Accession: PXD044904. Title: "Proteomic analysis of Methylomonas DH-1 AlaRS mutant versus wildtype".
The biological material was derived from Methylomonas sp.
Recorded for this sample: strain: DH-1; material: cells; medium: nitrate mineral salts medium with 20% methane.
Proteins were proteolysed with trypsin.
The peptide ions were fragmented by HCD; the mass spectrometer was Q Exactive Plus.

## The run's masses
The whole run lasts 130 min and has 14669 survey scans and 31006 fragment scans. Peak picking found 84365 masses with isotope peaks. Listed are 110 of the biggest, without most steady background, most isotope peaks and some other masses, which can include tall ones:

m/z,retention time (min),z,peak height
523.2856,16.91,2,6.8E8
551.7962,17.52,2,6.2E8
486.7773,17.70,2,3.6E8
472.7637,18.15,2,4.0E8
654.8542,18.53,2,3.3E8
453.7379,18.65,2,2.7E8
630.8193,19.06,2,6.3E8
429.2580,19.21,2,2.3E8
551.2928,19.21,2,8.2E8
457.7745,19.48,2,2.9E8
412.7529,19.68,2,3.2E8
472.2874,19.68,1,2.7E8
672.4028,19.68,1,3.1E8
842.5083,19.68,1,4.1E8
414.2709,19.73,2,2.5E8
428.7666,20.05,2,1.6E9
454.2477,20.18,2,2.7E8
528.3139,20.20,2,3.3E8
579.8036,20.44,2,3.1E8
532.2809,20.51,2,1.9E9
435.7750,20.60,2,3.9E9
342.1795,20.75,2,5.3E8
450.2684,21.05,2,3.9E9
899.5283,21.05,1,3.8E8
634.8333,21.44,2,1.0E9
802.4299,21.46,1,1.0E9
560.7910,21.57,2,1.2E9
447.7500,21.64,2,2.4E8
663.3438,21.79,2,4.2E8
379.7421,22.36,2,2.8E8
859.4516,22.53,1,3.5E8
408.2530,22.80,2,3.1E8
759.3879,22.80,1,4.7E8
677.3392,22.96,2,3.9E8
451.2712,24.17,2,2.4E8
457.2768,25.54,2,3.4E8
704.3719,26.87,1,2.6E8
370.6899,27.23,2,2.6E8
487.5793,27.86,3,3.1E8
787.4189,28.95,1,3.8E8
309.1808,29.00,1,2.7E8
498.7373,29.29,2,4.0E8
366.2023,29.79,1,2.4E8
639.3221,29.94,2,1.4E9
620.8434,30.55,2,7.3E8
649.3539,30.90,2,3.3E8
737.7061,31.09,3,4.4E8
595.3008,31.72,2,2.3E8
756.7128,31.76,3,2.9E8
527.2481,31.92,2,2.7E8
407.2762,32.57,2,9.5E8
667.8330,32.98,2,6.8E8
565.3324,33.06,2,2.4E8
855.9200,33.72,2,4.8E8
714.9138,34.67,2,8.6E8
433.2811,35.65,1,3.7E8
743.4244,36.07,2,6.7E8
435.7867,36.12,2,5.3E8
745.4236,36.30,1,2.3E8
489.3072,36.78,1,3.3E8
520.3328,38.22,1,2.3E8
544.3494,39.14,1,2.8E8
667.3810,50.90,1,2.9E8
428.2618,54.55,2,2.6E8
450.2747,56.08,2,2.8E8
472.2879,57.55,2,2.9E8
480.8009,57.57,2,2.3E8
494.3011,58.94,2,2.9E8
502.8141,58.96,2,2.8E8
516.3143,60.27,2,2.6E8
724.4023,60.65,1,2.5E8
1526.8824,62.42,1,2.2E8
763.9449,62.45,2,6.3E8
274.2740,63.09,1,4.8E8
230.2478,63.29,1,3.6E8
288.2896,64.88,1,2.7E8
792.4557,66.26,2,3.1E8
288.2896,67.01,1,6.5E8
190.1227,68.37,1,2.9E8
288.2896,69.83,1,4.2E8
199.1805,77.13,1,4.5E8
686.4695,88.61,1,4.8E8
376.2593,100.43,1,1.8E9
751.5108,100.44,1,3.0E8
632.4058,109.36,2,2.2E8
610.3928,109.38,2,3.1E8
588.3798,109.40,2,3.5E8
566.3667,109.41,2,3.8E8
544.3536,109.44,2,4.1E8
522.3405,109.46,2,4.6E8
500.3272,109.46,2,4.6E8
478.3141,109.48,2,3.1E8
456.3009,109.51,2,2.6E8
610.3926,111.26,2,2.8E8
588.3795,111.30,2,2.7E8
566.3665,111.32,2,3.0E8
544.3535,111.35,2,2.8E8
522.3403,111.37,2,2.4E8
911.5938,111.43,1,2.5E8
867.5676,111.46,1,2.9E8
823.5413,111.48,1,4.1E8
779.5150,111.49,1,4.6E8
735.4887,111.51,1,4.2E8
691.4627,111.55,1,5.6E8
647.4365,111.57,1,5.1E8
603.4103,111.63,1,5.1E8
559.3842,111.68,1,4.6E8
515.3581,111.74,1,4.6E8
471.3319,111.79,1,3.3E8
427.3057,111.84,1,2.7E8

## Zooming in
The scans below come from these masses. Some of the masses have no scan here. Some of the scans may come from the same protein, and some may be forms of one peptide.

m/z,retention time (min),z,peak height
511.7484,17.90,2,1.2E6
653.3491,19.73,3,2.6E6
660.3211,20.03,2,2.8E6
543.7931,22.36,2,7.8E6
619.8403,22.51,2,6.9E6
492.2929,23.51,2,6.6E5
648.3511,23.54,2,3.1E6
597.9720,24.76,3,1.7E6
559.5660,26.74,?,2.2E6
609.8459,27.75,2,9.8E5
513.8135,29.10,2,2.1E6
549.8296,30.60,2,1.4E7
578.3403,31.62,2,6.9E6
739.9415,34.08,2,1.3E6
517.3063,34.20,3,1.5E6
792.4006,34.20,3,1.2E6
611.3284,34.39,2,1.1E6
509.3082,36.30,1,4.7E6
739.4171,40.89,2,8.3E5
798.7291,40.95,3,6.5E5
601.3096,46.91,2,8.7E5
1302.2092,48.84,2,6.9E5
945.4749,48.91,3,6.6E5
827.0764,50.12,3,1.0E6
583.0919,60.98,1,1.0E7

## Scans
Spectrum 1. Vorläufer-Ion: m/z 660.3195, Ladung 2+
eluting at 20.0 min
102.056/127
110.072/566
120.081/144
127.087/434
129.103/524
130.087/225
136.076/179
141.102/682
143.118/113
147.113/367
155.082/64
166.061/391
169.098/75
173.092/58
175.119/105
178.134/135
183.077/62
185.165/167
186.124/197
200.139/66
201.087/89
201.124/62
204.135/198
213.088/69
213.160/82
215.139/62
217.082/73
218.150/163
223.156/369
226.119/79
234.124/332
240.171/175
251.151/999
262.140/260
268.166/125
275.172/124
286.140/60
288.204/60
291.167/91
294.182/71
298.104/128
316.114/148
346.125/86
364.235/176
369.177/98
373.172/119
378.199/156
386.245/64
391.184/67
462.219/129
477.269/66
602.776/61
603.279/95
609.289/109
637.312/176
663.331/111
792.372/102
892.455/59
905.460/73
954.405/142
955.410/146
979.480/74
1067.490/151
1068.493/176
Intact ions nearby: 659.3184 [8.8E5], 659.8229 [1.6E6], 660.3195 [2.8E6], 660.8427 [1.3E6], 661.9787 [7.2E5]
Shortlist: not identified

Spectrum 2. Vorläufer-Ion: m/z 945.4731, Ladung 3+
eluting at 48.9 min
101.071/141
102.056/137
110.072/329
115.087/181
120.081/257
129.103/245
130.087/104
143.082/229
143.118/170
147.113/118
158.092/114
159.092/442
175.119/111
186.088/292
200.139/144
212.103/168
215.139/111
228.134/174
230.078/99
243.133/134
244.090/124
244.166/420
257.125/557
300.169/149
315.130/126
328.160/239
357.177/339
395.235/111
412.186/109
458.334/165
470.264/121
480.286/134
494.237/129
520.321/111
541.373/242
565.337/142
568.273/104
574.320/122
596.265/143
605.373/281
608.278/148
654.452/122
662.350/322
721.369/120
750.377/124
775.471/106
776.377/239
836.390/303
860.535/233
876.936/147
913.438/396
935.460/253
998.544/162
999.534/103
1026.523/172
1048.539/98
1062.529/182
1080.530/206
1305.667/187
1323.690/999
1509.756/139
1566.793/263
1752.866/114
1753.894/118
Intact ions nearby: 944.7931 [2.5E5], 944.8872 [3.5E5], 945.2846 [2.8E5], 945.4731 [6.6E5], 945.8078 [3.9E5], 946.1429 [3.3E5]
Shortlist:
* AANAEGVLENLWGWPSLLHSDTQTPK - 99%
Marked peaks: {"101.071": "immonium Q", "102.056": "immonium E", "110.072": "immonium H", "115.087": "a2", "129.103": "y1-H2O", "130.087": "y1-NH3", "143.082": "b2", "147.113": "y1", "158.092": "AN-CO internal", "159.092": "immonium W", "186.088": "AN internal", "215.139": "LE-CO internal", "228.134": "y4-H2O++", "243.133": "LE internal", "244.166": "y2", "257.125": "b3", "300.169": "a4", "315.130": "NAE internal", "328.160": "b4", "357.177": "LEN internal", "470.264": "LENL internal", "574.320": "y5", "596.265": "b7-NH3", "662.350": "y12++", "776.377": "y7", "876.936": "y15++", "913.438": "y8", "1026.523": "y9", "1323.690": "y12", "1566.793": "y14", "1752.866": "y15"}

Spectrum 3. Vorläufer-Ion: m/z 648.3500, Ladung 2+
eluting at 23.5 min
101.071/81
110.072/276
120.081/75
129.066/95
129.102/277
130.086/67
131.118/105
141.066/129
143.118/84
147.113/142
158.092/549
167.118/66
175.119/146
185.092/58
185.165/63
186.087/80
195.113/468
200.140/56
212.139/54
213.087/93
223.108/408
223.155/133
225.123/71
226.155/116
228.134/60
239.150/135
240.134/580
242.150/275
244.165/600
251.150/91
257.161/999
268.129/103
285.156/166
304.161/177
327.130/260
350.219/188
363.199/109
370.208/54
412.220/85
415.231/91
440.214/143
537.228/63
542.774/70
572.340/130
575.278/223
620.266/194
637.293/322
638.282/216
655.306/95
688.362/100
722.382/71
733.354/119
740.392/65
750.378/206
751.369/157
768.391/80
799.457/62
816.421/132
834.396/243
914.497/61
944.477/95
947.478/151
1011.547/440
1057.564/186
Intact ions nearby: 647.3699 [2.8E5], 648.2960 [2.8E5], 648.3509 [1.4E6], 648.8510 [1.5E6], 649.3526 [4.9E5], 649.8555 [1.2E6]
Shortlist:
* [Carbamidomethyl]-QVPDNLGGTIPK - 90%
Marked peaks: {"101.071": "immonium Q", "129.102": "y1-H2O", "130.086": "y1-NH3", "147.113": "y1", "158.092": "a1", "186.087": "b1", "226.155": "y2-H2O", "228.134": "LGG internal", "244.165": "y2", "257.161": "a2", "268.129": "b2-NH3", "285.156": "b2", "327.130": "PDN internal", "440.214": "PDNL internal", "572.340": "y6", "914.497": "y9", "1011.547": "y10"}

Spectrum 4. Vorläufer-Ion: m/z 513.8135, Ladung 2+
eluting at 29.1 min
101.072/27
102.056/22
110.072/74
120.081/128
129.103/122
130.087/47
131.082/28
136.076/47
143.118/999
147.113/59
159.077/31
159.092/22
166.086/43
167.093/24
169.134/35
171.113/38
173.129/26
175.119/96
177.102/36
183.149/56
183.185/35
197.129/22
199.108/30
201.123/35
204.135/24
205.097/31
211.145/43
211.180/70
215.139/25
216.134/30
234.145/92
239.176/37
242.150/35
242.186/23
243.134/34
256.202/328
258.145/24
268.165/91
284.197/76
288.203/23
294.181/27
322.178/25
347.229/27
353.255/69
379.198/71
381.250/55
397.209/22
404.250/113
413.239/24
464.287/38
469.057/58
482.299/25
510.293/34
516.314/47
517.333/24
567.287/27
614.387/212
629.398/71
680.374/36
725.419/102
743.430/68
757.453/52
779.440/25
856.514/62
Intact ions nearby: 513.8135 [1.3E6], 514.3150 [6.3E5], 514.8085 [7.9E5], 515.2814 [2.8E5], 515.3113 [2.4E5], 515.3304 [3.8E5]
Shortlist:
* [Carbamidomethyl]-ILEPIGISK - 90%
Marked peaks: {"102.056": "immonium E", "129.103": "y1-H2O", "130.087": "y1-NH3", "143.118": "a1", "147.113": "y1", "171.113": "b1", "173.129": "IS-CO internal", "183.149": "PI-CO internal", "201.123": "IS internal", "211.145": "PI internal", "215.139": "LE-CO internal", "216.134": "y2-H2O", "234.145": "y2", "243.134": "LE internal", "256.202": "a2", "258.145": "GIS internal", "268.165": "PIG internal", "284.197": "b2", "347.229": "y3", "381.250": "PIGI internal", "397.209": "EPIG internal", "404.250": "y4", "413.239": "b3", "482.299": "a4", "510.293": "b4", "517.333": "y5", "614.387": "y6", "725.419": "y7-H2O", "743.430": "y7", "856.514": "y8"}

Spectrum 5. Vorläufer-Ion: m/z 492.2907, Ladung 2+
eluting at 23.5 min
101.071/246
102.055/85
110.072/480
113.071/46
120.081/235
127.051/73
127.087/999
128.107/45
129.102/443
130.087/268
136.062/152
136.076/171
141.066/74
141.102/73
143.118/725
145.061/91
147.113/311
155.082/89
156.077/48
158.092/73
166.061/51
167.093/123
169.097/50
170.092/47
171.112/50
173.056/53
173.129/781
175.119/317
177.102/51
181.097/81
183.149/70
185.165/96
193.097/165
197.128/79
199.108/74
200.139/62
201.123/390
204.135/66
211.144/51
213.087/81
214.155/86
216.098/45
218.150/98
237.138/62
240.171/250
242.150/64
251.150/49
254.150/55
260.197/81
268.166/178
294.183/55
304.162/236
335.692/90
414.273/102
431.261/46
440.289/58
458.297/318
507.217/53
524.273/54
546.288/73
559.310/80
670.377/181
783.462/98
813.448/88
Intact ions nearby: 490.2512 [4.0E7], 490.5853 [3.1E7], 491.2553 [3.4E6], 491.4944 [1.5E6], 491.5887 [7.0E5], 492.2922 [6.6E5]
Shortlist:
* TVLPDPTIK - 99%
Marked peaks: {"129.102": "y1-H2O", "130.087": "y1-NH3", "147.113": "y1", "173.129": "a2", "201.123": "b2", "260.197": "y2", "335.692": "y6++", "440.289": "y4-H2O", "458.297": "y4", "524.273": "PDPTI internal", "670.377": "y6", "783.462": "y7"}

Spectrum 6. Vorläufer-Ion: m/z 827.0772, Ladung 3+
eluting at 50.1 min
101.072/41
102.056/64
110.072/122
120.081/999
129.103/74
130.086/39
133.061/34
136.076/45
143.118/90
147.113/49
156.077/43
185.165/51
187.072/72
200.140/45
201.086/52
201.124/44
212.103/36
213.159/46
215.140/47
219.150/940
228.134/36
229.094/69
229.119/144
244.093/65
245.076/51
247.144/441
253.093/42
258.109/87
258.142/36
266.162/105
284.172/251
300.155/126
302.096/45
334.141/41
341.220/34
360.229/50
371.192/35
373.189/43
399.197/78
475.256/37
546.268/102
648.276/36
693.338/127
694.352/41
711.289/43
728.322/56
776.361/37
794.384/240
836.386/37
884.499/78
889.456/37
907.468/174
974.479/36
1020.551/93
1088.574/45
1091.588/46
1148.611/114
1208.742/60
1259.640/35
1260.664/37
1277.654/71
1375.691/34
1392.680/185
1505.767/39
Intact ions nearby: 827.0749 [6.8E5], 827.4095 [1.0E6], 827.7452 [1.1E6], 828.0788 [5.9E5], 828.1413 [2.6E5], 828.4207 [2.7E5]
Shortlist:
* FVLDAAENNIDEGALLTFFDHK - 99%
Marked peaks: {"102.056": "immonium E", "110.072": "immonium H", "120.081": "immonium F", "129.103": "y1-H2O", "130.086": "y1-NH3", "147.113": "y1", "185.165": "VL-CO internal", "187.072": "DA internal", "200.140": "NI-CO internal", "201.086": "AE internal", "201.124": "LD-CO internal", "213.159": "VL internal", "215.140": "LT internal", "219.150": "a2", "228.134": "NI internal", "229.094": "NN internal", "229.119": "LD internal", "244.093": "EN internal", "245.076": "DE internal", "247.144": "b2", "253.093": "DH internal", "258.109": "DAA internal", "266.162": "y2-H2O", "284.172": "y2", "300.155": "LDA internal", "360.229": "b3", "371.192": "LDAA internal", "399.197": "y3", "475.256": "b4", "546.268": "y4", "693.338": "y5", "794.384": "y6", "889.456": "y7-H2O", "907.468": "y7", "1020.551": "y8", "1091.588": "y9", "1148.611": "y10", "1259.640": "y11-H2O", "1277.654": "y11", "1392.680": "y12", "1505.767": "y13"}

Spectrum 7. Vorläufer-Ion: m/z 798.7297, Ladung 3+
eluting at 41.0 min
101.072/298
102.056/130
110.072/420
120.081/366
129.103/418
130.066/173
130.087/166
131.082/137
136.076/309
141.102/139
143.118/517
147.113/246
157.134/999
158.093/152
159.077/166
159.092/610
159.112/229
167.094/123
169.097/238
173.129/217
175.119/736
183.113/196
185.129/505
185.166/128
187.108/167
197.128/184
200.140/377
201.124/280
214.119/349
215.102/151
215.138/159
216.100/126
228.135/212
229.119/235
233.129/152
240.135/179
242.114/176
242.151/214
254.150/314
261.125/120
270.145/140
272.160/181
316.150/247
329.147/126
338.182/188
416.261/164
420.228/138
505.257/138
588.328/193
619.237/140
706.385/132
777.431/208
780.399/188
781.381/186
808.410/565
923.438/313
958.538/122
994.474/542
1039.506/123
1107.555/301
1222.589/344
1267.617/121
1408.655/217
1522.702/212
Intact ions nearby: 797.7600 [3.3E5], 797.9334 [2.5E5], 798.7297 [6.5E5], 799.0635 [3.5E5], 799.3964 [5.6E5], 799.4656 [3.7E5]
Shortlist:
* ALSATSVELNWDIADGYHLYR - 99%
Marked peaks: {"102.056": "immonium E", "110.072": "immonium H", "131.082": "SA-CO internal", "136.076": "immonium Y", "157.134": "a2", "158.093": "y1-NH3", "159.077": "SA internal", "159.092": "immonium W", "159.112": "SV-CO internal", "169.097": "SV-H2O internal", "173.129": "LS-CO internal", "175.119": "y1", "183.113": "LS-H2O internal", "185.129": "b2", "187.108": "SV internal", "200.140": "LN-CO internal", "201.124": "LS internal", "228.135": "LN internal", "229.119": "VE internal", "254.150": "b3-H2O", "272.160": "b3", "316.150": "SVE internal", "338.182": "y2", "588.328": "y4", "808.410": "y6", "923.438": "y7", "994.474": "y8", "1107.555": "y9", "1222.589": "y10", "1408.655": "y11", "1522.702": "y12"}

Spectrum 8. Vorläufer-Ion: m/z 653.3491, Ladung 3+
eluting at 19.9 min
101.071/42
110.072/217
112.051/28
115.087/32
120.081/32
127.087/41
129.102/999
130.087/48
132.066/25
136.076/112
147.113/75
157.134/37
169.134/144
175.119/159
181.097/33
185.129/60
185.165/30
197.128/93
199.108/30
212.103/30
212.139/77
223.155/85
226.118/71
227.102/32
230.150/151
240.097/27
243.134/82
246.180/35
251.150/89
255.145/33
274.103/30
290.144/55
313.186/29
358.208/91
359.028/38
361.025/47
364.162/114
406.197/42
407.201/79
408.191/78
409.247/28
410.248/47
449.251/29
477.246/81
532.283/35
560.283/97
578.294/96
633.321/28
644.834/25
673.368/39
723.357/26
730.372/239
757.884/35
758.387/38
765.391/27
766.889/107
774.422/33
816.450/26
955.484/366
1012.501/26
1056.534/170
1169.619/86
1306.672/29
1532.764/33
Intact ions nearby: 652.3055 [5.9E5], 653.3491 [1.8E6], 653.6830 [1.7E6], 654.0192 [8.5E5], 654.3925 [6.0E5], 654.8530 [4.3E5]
Shortlist:
* TKPVPEHLTPQPTLEDR - 98%
Marked peaks: {"101.071": "immonium Q", "110.072": "immonium H", "175.119": "y1", "212.139": "b2-H2O", "230.150": "b2", "290.144": "y2", "364.162": "PEH internal", "409.247": "b4-NH3", "449.251": "HLTP internal", "477.246": "PEHL internal", "560.283": "PVPEH internal", "578.294": "PEHLT internal", "633.321": "y5", "644.834": "y11-H2O++", "673.368": "PVPEHL internal", "730.372": "y6", "757.884": "y13-H2O++", "758.387": "y13-H2O++ M+1", "766.889": "y13++", "955.484": "y8", "1056.534": "y9", "1169.619": "y10", "1306.672": "y11", "1532.764": "y13"}

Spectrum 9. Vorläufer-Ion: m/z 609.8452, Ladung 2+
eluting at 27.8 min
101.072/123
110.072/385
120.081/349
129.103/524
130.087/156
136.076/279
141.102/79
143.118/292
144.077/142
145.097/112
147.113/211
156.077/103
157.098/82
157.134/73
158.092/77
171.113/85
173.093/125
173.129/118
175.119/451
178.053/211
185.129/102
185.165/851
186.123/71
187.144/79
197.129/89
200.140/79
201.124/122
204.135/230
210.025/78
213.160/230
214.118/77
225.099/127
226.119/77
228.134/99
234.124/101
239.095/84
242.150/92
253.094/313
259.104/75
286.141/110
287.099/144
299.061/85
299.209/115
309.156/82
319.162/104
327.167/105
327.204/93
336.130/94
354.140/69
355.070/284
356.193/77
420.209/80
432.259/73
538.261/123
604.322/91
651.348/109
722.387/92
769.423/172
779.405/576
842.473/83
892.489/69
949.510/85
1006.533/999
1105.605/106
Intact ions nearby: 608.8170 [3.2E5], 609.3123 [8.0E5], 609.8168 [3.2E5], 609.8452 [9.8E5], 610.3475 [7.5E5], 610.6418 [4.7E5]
Shortlist:
* IVGGIGAIYAER - 99%
Marked peaks: {"136.076": "immonium Y", "158.092": "y1-NH3", "175.119": "y1", "185.165": "a2", "213.160": "b2", "214.118": "VGG internal", "228.134": "GGI internal", "242.150": "IGA internal", "299.209": "a4", "327.204": "b4", "538.261": "y4", "651.348": "y5", "722.387": "y6", "779.405": "y7", "892.489": "y8", "949.510": "y9", "1006.533": "y10", "1105.605": "y11"}

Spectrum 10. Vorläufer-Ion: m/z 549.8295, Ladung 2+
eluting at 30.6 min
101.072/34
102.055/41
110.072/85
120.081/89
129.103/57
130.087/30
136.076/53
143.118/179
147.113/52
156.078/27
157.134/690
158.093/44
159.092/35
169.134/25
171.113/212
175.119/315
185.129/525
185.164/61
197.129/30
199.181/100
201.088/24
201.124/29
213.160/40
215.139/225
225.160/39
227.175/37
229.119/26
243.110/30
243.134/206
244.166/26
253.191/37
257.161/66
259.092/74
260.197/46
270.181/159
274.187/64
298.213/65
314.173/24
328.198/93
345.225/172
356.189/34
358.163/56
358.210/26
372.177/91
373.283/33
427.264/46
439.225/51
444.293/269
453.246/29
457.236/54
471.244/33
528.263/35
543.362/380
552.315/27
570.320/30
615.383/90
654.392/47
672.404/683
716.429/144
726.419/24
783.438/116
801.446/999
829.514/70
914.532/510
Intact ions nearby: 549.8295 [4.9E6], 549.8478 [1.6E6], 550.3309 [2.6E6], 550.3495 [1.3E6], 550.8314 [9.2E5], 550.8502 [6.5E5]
Shortlist:
* ALIEEVVAVR - 99%
Marked peaks: {"102.055": "immonium E", "157.134": "a2", "158.093": "y1-NH3", "175.119": "y1", "185.129": "b2", "199.181": "LI-CO internal", "201.124": "EV-CO internal", "215.139": "IE-CO internal", "227.175": "LI internal", "229.119": "EV internal", "243.134": "IE internal", "257.161": "y2-NH3", "259.092": "EE internal", "274.187": "y2", "298.213": "b3", "328.198": "y3-NH3", "345.225": "y3", "358.163": "EEV internal", "372.177": "IEE internal", "427.264": "y4-NH3", "444.293": "y4", "471.244": "IEEV internal", "543.362": "y5", "654.392": "y6-H2O", "672.404": "y6", "783.438": "y7-H2O", "801.446": "y7", "914.532": "y8"}
Looks chimeric with: GIVLTGGGALLK (2+, m/z 549.85): y1 147.113, b2 171.113, y2 260.197, b3 270.181, y3 373.283, y7 615.383, y8 716.429, b9 726.419, y9 829.514

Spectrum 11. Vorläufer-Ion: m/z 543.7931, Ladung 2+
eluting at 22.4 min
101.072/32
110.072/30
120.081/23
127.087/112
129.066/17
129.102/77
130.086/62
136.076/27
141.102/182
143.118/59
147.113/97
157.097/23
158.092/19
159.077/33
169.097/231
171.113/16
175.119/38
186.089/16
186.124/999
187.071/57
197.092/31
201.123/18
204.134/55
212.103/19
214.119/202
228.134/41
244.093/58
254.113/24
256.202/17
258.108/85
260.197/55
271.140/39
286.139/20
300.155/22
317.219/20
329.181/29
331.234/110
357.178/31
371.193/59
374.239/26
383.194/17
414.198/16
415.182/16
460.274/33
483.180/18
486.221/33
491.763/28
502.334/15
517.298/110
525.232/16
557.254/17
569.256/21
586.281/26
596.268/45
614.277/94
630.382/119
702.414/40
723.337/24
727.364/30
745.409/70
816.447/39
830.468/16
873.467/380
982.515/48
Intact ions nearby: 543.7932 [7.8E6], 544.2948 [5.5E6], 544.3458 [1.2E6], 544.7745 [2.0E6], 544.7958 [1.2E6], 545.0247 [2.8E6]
Shortlist:
* NVGADLGEAIK - 99%
Marked peaks: {"101.072": "GA-CO internal", "129.066": "GA internal", "129.102": "y1-H2O", "130.086": "y1-NH3", "143.118": "LG-CO internal", "147.113": "y1", "157.097": "VG internal", "159.077": "AD-CO internal", "171.113": "LG internal", "186.124": "a2", "187.071": "AD internal", "197.092": "b2-NH3", "214.119": "b2", "228.134": "VGA internal", "244.093": "GAD internal", "254.113": "b3-NH3", "258.108": "GEA internal", "260.197": "y2", "271.140": "b3", "286.139": "DLG internal", "300.155": "ADL internal", "331.234": "y3", "357.178": "GADL internal", "371.193": "LGEA internal", "415.182": "DLGE internal", "460.274": "y4", "517.298": "y5", "630.382": "y6", "745.409": "y7", "816.447": "y8", "873.467": "y9"}

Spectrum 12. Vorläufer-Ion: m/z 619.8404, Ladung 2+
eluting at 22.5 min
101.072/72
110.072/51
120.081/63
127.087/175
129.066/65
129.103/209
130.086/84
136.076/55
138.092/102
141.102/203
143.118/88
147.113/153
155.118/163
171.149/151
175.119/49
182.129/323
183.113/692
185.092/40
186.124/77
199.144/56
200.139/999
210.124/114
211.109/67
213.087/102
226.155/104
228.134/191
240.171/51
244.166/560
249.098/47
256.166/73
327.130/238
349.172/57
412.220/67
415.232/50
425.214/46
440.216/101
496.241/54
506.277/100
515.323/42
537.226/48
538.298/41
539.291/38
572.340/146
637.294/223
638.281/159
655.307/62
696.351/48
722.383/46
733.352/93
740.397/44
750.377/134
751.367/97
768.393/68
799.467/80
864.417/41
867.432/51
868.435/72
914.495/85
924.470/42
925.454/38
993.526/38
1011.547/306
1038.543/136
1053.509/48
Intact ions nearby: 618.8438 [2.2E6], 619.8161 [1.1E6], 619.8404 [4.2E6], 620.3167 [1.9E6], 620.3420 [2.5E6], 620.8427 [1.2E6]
Compared with scan 3, the neutral mass is about 57.02 Da lighter. Shared peaks include scan 3's y1, y2, y6, y9 and y10. Moved by the same mass: scan 3's b2 to 228.134.
Shortlist:
* QVPDNLGGTIPK - 99%
Marked peaks: {"101.072": "a1", "129.103": "y1-H2O", "130.086": "y1-NH3", "147.113": "y1", "200.139": "a2", "210.124": "b2-H2O", "211.109": "b2-NH3", "226.155": "y2-H2O", "228.134": "b2", "244.166": "y2", "327.130": "PDN internal", "412.220": "a4", "440.216": "b4", "506.277": "y10++", "515.323": "y5", "537.226": "b5-NH3", "572.340": "y6", "799.467": "y8", "864.417": "b9-H2O", "914.495": "y9", "1011.547": "y10"}

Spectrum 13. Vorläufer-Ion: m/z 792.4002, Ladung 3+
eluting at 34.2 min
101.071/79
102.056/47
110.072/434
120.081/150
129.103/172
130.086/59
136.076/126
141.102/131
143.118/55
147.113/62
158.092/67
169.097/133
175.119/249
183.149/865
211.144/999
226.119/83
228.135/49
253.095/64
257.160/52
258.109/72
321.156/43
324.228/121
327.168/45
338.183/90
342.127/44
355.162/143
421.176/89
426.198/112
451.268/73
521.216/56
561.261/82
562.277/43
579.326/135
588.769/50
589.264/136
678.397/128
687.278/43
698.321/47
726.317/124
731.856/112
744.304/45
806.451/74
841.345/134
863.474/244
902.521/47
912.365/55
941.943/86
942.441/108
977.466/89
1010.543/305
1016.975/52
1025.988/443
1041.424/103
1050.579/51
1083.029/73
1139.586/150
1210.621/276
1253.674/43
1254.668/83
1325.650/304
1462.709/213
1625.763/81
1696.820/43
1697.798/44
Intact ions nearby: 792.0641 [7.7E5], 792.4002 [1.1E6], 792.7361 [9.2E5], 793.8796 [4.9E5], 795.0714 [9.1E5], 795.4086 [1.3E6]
Shortlist:
* LPLPAGEAYHDAEFGQVQIYR via the M+1 peak - 99%
Marked peaks: {"101.071": "immonium Q", "102.056": "immonium E", "110.072": "immonium H", "120.081": "immonium F", "136.076": "immonium Y", "141.102": "PA-CO internal", "158.092": "y1-NH3", "169.097": "PA internal", "175.119": "y1", "183.149": "a2", "211.144": "b2", "226.119": "PAG internal", "228.135": "QV internal", "253.095": "HD internal", "258.109": "AGE internal", "321.156": "y2-NH3", "324.228": "b3", "338.183": "y2", "355.162": "PAGE internal", "426.198": "PAGEA internal", "451.268": "y3", "579.326": "y4", "589.264": "PAGEAY internal", "678.397": "y5", "731.856": "y12++", "806.451": "y6", "863.474": "y7", "941.943": "y16++", "942.441": "y16++ M+1", "977.466": "y17++", "1010.543": "y8", "1016.975": "y18-H2O++", "1025.988": "y18++", "1139.586": "y9", "1210.621": "y10", "1325.650": "y11", "1462.709": "y12", "1625.763": "y13"}

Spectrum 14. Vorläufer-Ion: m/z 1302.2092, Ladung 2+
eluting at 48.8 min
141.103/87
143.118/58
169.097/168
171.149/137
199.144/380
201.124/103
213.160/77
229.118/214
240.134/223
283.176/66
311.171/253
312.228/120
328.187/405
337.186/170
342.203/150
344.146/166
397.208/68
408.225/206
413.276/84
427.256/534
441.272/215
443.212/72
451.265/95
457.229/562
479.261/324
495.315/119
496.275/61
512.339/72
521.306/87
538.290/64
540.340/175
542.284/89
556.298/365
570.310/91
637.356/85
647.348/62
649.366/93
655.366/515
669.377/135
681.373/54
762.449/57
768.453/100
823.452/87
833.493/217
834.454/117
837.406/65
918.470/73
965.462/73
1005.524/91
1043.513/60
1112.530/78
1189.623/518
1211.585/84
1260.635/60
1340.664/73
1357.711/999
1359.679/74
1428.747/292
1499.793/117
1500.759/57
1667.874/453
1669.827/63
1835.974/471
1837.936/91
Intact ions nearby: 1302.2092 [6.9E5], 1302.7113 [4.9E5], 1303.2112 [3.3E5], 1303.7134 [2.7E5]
Shortlist:
* VVLDIDLPAPAAAPAPSGDALQQFVK - 99%
Marked peaks: {"141.103": "PA-CO internal", "169.097": "PA internal", "171.149": "a2", "199.144": "b2", "201.124": "LD-CO internal", "213.160": "VL internal", "229.118": "LD internal", "240.134": "APA internal", "311.171": "APAA internal", "312.228": "b3", "328.187": "VLD internal", "337.186": "PAPA internal", "342.203": "LDI internal", "344.146": "DID internal", "397.208": "DLPA internal", "408.225": "PAPAA internal", "427.256": "b4", "441.272": "VLDI internal", "457.229": "LDID internal", "479.261": "PAPAAA internal", "521.306": "y4", "540.340": "b5", "637.356": "b6-H2O", "649.366": "y5", "655.366": "b6", "762.449": "y6", "768.453": "b7", "833.493": "y7", "834.454": "y17++", "1005.524": "y9", "1189.623": "y11", "1340.664": "y13-NH3", "1357.711": "y13", "1428.747": "y14", "1499.793": "y15", "1667.874": "y17", "1835.974": "y19"}

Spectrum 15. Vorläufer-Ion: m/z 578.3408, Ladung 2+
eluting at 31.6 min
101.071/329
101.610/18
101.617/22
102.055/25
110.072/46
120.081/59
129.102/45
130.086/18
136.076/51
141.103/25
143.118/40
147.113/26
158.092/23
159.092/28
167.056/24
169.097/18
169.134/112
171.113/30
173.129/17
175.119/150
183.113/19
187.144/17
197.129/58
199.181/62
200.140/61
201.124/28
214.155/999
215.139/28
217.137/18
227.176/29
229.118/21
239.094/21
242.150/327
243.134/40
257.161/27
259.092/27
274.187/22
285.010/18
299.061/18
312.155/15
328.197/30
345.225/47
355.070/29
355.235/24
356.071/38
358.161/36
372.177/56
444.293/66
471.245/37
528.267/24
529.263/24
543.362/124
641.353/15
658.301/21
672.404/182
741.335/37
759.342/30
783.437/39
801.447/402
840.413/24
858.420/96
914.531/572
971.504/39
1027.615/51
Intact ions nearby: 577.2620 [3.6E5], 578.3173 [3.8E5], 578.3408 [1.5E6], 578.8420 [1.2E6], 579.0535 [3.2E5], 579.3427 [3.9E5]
Against scan 10, the neutral mass is about 57.02 Da heavier. Recurring here: scan 10's y1, y2, y3, y4, y5, y6, y7 and y8. Moved by the same mass: scan 10's b2 to 242.150, b3 to 355.235.
Shortlist:
* [Carbamidomethyl]-ALIEEVVAVR - 85%
Marked peaks: {"101.071": "a1", "102.055": "immonium E", "143.118": "VA-CO internal", "158.092": "y1-NH3", "171.113": "VA internal", "175.119": "y1", "199.181": "LI-CO internal", "201.124": "EV-CO internal", "214.155": "a2", "215.139": "IE-CO internal", "227.176": "LI internal", "229.118": "EV internal", "242.150": "b2", "243.134": "IE internal", "257.161": "y2-NH3", "259.092": "EE internal", "274.187": "y2", "328.197": "y3-NH3", "345.225": "y3", "355.235": "b3", "358.161": "EEV internal", "372.177": "IEE internal", "444.293": "y4", "471.245": "IEEV internal", "543.362": "y5", "672.404": "y6", "783.437": "y7-H2O", "801.447": "y7", "914.531": "y8", "1027.615": "y9"}

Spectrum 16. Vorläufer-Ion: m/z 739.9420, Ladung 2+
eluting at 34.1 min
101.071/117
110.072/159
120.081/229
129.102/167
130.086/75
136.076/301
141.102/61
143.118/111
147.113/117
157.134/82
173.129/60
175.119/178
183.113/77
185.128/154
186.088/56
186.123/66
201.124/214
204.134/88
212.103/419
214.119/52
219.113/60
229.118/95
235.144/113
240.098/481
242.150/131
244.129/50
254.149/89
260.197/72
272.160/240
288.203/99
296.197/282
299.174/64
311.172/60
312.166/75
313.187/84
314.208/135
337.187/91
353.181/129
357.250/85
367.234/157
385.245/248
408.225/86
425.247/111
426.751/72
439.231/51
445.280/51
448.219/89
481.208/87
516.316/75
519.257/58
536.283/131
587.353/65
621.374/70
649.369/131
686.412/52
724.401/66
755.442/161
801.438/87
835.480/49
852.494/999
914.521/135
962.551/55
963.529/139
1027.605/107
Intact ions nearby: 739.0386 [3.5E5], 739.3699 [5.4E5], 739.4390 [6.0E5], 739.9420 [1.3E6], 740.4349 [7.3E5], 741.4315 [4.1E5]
Shortlist:
* LSLALQPPAAAQLGK via the M+1 peak - 99%
Marked peaks: {"101.071": "immonium Q", "129.102": "y1-H2O", "130.086": "y1-NH3", "147.113": "y1", "173.129": "a2", "183.113": "b2-H2O", "186.123": "y2-H2O", "201.124": "b2", "204.134": "y2", "214.119": "AAA internal", "254.149": "SLA-H2O internal", "272.160": "SLA internal", "296.197": "b3-H2O", "299.174": "QLG internal", "311.172": "PAAA internal", "313.187": "ALQ internal", "314.208": "b3", "337.187": "PPAA internal", "357.250": "a4", "367.234": "b4-H2O", "385.245": "b4", "408.225": "PPAAA internal", "426.751": "y9++", "439.231": "PAAAQ internal", "445.280": "y4", "516.316": "y5", "536.283": "PPAAAQ internal", "587.353": "y6", "755.442": "y8", "852.494": "y9", "963.529": "y10-NH3"}

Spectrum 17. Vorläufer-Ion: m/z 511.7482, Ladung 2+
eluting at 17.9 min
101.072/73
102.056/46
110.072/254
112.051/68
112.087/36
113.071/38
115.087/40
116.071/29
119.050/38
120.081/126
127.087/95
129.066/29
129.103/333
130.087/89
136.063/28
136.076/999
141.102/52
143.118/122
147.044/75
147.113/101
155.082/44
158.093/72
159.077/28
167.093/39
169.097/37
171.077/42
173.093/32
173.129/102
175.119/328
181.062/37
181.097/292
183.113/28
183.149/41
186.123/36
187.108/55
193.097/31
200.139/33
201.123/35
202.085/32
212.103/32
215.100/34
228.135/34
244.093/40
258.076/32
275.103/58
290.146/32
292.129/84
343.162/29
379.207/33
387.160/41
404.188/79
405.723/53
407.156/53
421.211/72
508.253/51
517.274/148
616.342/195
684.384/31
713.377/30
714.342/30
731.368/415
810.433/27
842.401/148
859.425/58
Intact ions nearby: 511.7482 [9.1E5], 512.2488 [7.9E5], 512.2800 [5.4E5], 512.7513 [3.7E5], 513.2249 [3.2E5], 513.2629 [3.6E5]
Shortlist:
* YQDVLNDR - 99%
Marked peaks: {"101.072": "immonium Q", "112.087": "immonium R-NH3", "136.076": "immonium Y", "158.093": "y1-NH3", "175.119": "y1", "200.139": "LN-CO internal", "228.135": "LN internal", "244.093": "QD internal", "275.103": "b2-NH3", "290.146": "y2", "292.129": "b2", "343.162": "QDV internal", "387.160": "y3-NH3", "404.188": "y3", "407.156": "b3", "421.211": "y7-H2O++", "517.274": "y4", "616.342": "y5", "714.342": "y6-NH3", "731.368": "y6", "842.401": "y7-NH3", "859.425": "y7"}

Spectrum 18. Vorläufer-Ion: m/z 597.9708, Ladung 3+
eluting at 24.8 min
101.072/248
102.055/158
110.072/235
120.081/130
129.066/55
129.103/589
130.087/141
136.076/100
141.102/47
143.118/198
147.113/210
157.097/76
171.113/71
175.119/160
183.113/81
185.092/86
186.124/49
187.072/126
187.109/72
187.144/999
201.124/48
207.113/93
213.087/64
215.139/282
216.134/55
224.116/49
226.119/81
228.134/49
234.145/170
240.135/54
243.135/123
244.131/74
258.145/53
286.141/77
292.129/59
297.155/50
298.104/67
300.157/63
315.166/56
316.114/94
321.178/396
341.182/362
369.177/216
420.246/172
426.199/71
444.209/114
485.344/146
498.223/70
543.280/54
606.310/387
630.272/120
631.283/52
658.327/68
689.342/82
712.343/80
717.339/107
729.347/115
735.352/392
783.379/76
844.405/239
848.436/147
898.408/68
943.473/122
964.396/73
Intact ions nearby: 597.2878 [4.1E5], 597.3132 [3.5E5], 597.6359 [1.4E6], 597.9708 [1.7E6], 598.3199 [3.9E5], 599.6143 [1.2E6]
Shortlist:
* TLADKEADVLEGEVSSK via the M+1 peak - 99%
Marked peaks: {"102.055": "immonium E", "129.103": "y1-H2O", "130.087": "y1-NH3", "147.113": "y1", "187.072": "AD internal", "187.109": "VS internal", "187.144": "a2", "215.139": "b2", "216.134": "y2-H2O", "234.145": "y2", "240.135": "KE-H2O internal", "243.135": "LE internal", "244.131": "DK internal", "258.145": "KE internal", "286.141": "ADV internal", "298.104": "EAD-H2O internal", "300.157": "LAD internal", "315.166": "ADK internal", "316.114": "EAD internal", "321.178": "y3", "420.246": "y4", "444.209": "ADKE internal", "606.310": "y6", "717.339": "y7-H2O", "735.352": "y7", "844.405": "b8", "848.436": "y8", "943.473": "b9"}

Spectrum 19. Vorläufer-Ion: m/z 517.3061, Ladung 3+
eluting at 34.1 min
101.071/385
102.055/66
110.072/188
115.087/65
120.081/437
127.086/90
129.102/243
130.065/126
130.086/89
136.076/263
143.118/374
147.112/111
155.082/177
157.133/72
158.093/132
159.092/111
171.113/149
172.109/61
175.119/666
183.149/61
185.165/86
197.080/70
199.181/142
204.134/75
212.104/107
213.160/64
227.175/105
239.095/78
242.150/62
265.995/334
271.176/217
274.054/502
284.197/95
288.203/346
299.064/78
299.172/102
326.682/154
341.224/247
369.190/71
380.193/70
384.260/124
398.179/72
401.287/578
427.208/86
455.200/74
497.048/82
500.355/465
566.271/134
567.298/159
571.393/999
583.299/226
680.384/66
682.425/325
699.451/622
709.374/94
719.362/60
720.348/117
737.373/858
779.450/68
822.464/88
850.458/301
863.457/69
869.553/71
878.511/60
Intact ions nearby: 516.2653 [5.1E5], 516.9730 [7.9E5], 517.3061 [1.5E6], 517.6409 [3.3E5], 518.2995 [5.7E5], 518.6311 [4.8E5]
Shortlist:
* KGPNWPGIQAVLIR via the M+1 peak - 99%
Marked peaks: {"101.071": "immonium Q", "127.086": "GP-CO internal", "143.118": "GI-CO internal", "155.082": "GP internal", "158.093": "y1-NH3", "159.092": "immonium W", "171.113": "GI internal", "175.119": "y1", "185.165": "VL-CO internal", "199.181": "LI-CO internal", "212.104": "PN internal", "213.160": "VL internal", "227.175": "LI internal", "242.150": "IQ internal", "271.176": "y2-NH3", "284.197": "AVL internal", "288.203": "y2", "299.172": "GIQ internal", "369.190": "b7++", "380.193": "b4-NH3", "384.260": "y3-NH3", "401.287": "y3", "455.200": "GPNW internal", "500.355": "y4", "566.271": "b5-NH3", "571.393": "y5", "583.299": "b5", "682.425": "y6-NH3", "699.451": "y6", "709.374": "a7", "719.362": "b7-H2O", "720.348": "b7-NH3", "737.373": "b7", "822.464": "a8", "850.458": "b8", "869.553": "y8"}

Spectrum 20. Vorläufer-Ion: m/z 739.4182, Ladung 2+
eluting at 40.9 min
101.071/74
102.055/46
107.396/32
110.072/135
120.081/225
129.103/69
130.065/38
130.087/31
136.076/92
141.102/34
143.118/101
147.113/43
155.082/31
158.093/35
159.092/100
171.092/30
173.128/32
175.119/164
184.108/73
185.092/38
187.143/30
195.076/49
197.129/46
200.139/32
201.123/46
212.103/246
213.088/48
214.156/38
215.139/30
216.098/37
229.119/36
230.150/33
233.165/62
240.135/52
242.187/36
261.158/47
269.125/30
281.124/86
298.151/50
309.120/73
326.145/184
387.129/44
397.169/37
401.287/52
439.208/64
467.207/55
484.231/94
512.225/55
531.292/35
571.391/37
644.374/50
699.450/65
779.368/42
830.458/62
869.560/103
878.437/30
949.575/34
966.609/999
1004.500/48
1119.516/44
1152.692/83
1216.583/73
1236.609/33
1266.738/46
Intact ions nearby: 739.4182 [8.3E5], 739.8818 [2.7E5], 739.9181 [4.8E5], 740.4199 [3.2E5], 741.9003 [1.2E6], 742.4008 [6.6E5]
Shortlist:
* [Carbamidomethyl]-GPNWPGIQAVLIR - 70%
Marked peaks: {"101.071": "immonium Q", "155.082": "PG internal", "158.093": "y1-NH3", "159.092": "immonium W", "175.119": "y1", "184.108": "a2", "212.103": "b2", "298.151": "a3", "309.120": "b3-NH3", "326.145": "b3", "401.287": "y3", "484.231": "a4", "512.225": "b4", "571.391": "y5", "699.450": "y6", "869.560": "y8", "949.575": "y9-NH3", "966.609": "y9", "1152.692": "y10", "1266.738": "y11"}

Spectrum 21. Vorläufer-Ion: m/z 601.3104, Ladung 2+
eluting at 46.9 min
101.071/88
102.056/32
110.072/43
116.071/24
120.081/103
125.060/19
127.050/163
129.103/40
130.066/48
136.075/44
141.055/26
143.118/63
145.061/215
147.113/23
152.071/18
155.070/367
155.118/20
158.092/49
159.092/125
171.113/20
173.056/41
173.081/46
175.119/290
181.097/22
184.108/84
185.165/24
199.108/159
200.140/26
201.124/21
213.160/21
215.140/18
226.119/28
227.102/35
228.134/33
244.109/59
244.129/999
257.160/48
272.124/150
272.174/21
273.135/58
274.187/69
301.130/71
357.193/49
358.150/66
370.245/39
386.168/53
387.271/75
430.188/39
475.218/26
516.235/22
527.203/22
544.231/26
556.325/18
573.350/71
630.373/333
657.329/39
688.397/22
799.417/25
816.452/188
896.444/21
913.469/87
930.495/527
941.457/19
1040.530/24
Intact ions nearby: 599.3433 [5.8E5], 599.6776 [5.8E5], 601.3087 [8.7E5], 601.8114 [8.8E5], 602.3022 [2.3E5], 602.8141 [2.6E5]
Shortlist:
* [Carbamidomethyl]-DVNWGWLVR - 85%
Marked peaks: {"145.061": "a1", "158.092": "y1-NH3", "159.092": "immonium W", "173.056": "b1", "175.119": "y1", "185.165": "LV-CO internal", "213.160": "LV internal", "244.109": "WG internal", "244.129": "a2", "257.160": "y2-NH3", "272.124": "b2", "273.135": "NW-CO internal", "274.187": "y2", "301.130": "NW internal", "357.193": "GWL internal", "358.150": "NWG internal", "370.245": "y3-NH3", "386.168": "b3", "387.271": "y3", "430.188": "WGW internal", "544.231": "NWGW internal", "556.325": "y4-NH3", "573.350": "y4", "630.373": "y5", "816.452": "y6", "913.469": "y7-NH3", "930.495": "y7"}

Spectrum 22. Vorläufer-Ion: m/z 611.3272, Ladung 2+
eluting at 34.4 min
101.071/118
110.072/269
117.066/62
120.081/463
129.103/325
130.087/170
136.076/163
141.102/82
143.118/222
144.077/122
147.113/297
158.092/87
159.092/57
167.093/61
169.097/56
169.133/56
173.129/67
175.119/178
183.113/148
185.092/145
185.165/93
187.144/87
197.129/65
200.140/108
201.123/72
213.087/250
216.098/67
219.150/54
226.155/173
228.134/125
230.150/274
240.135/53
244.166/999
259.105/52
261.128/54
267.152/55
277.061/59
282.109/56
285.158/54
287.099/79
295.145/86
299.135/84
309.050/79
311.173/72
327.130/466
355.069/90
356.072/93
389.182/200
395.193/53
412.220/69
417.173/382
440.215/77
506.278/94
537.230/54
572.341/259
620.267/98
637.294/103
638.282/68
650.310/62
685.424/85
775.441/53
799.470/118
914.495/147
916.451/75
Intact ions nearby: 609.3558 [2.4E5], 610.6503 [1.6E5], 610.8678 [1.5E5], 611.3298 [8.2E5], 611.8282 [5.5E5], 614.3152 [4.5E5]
Relative to scan 12, the neutral mass is about 17.03 Da lighter. The peaks in common include scan 12's y1, y2, y6, y8, y9 and y10++.
Shortlist:
* [Gln->pyro-Glu]-QVPDNLGGTIPK - 99%
Marked peaks: {"101.071": "immonium Q", "129.103": "y1-H2O", "130.087": "y1-NH3", "147.113": "y1", "183.113": "a2", "216.098": "GGT internal", "226.155": "y2-H2O", "228.134": "LGG internal", "244.166": "y2", "285.158": "NLG internal", "327.130": "PDN internal", "440.215": "PDNL internal", "506.278": "y10++", "537.230": "b5", "572.341": "y6", "650.310": "b6", "685.424": "y7", "799.470": "y8", "914.495": "y9"}

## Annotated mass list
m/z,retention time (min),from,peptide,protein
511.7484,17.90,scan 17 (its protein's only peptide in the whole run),YQDVLNDR,6-hydroxymethylpterin diphosphokinase MptE-like domain-containing protein (A0A177NSP0) (rests on one peptide)
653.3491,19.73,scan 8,TKPVPEHLTPQPTLEDR,Cytochrome b (A0A291IE48)
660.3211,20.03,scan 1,no label,-
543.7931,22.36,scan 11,NVGADLGEAIK,tatA
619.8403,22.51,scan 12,QVPDNLGGTIPK,Cytochrome b (A0A291IE48)
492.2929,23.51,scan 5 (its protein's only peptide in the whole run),TVLPDPTIK,ubiC (rests on one peptide)
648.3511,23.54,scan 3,[Carbamidomethyl]-QVPDNLGGTIPK,Cytochrome b (A0A291IE48)
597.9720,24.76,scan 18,TLADKEADVLEGEVSSK via the M+1 peak,tatA
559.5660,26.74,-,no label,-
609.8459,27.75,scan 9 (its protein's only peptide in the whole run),IVGGIGAIYAER,N-acetyltransferase domain-containing protein (A0ABY2CSM9) (rests on one peptide)
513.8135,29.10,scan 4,[Carbamidomethyl]-ILEPIGISK,Glycosyl hydrolases family 39 N-terminal catalytic domain-containing protein (A0A177NCB8)
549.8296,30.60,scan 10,ALIEEVVAVR,Cytochrome b (A0A291IE48)
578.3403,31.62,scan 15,[Carbamidomethyl]-ALIEEVVAVR,Cytochrome b (A0A291IE48)
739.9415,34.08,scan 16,LSLALQPPAAAQLGK via the M+1 peak,dsbD
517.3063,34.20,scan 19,KGPNWPGIQAVLIR via the M+1 peak,Cytochrome b (A0A291IE48)
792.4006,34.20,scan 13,LPLPAGEAYHDAEFGQVQIYR via the M+1 peak,dsbD
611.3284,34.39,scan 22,[Gln->pyro-Glu]-QVPDNLGGTIPK,Cytochrome b (A0A291IE48)
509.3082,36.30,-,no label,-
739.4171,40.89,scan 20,[Carbamidomethyl]-GPNWPGIQAVLIR (uncertain),"Cytochrome b (A0A291IE48), if the peptide is right"
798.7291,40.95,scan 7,ALSATSVELNWDIADGYHLYR,dsbD
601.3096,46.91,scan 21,[Carbamidomethyl]-DVNWGWLVR,Cytochrome b (A0A291IE48)
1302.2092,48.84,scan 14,VVLDIDLPAPAAAPAPSGDALQQFVK,dsbD
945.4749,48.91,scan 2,AANAEGVLENLWGWPSLLHSDTQTPK,Glycosyl hydrolases family 39 N-terminal catalytic domain-containing protein (A0A177NCB8)
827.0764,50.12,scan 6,FVLDAAENNIDEGALLTFFDHK,Glycosyl hydrolases family 39 N-terminal catalytic domain-containing protein (A0A177NCB8)
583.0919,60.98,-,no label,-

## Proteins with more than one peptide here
- Scans 2, 4 and 6: 3 peptides of Glycosyl hydrolases family 39 N-terminal catalytic domain-containing protein (A1507_14050, A0A177NCB8, Methylomonas koyamae). These scans cover residues 99-107 and 369-416 of its 561 residues.
- Scans 3, 8, 10, 12, 15, 19, 21 and 22: 5 peptides of Cytochrome b (A1356_01205, A0A291IE48, Methylomonas koyamae). These scans cover residues 80-88, 398-414 and 420-455 of its 465 residues. Scan 20 may belong here too.
- Scans 7, 13, 14 and 16: 4 peptides of Thiol:disulfide interchange protein DsbD (dsbD, A0A177NMC3, Methylomonas koyamae). These scans cover residues 40-60, 136-161 and 211-246 of its 741 residues.
- Scans 11 and 18: 2 peptides of Sec-independent protein translocase protein TatA (tatA, A0A177NAL0, Methylomonas koyamae). These scans cover residues 26-36 and 52-68 of its 73 residues.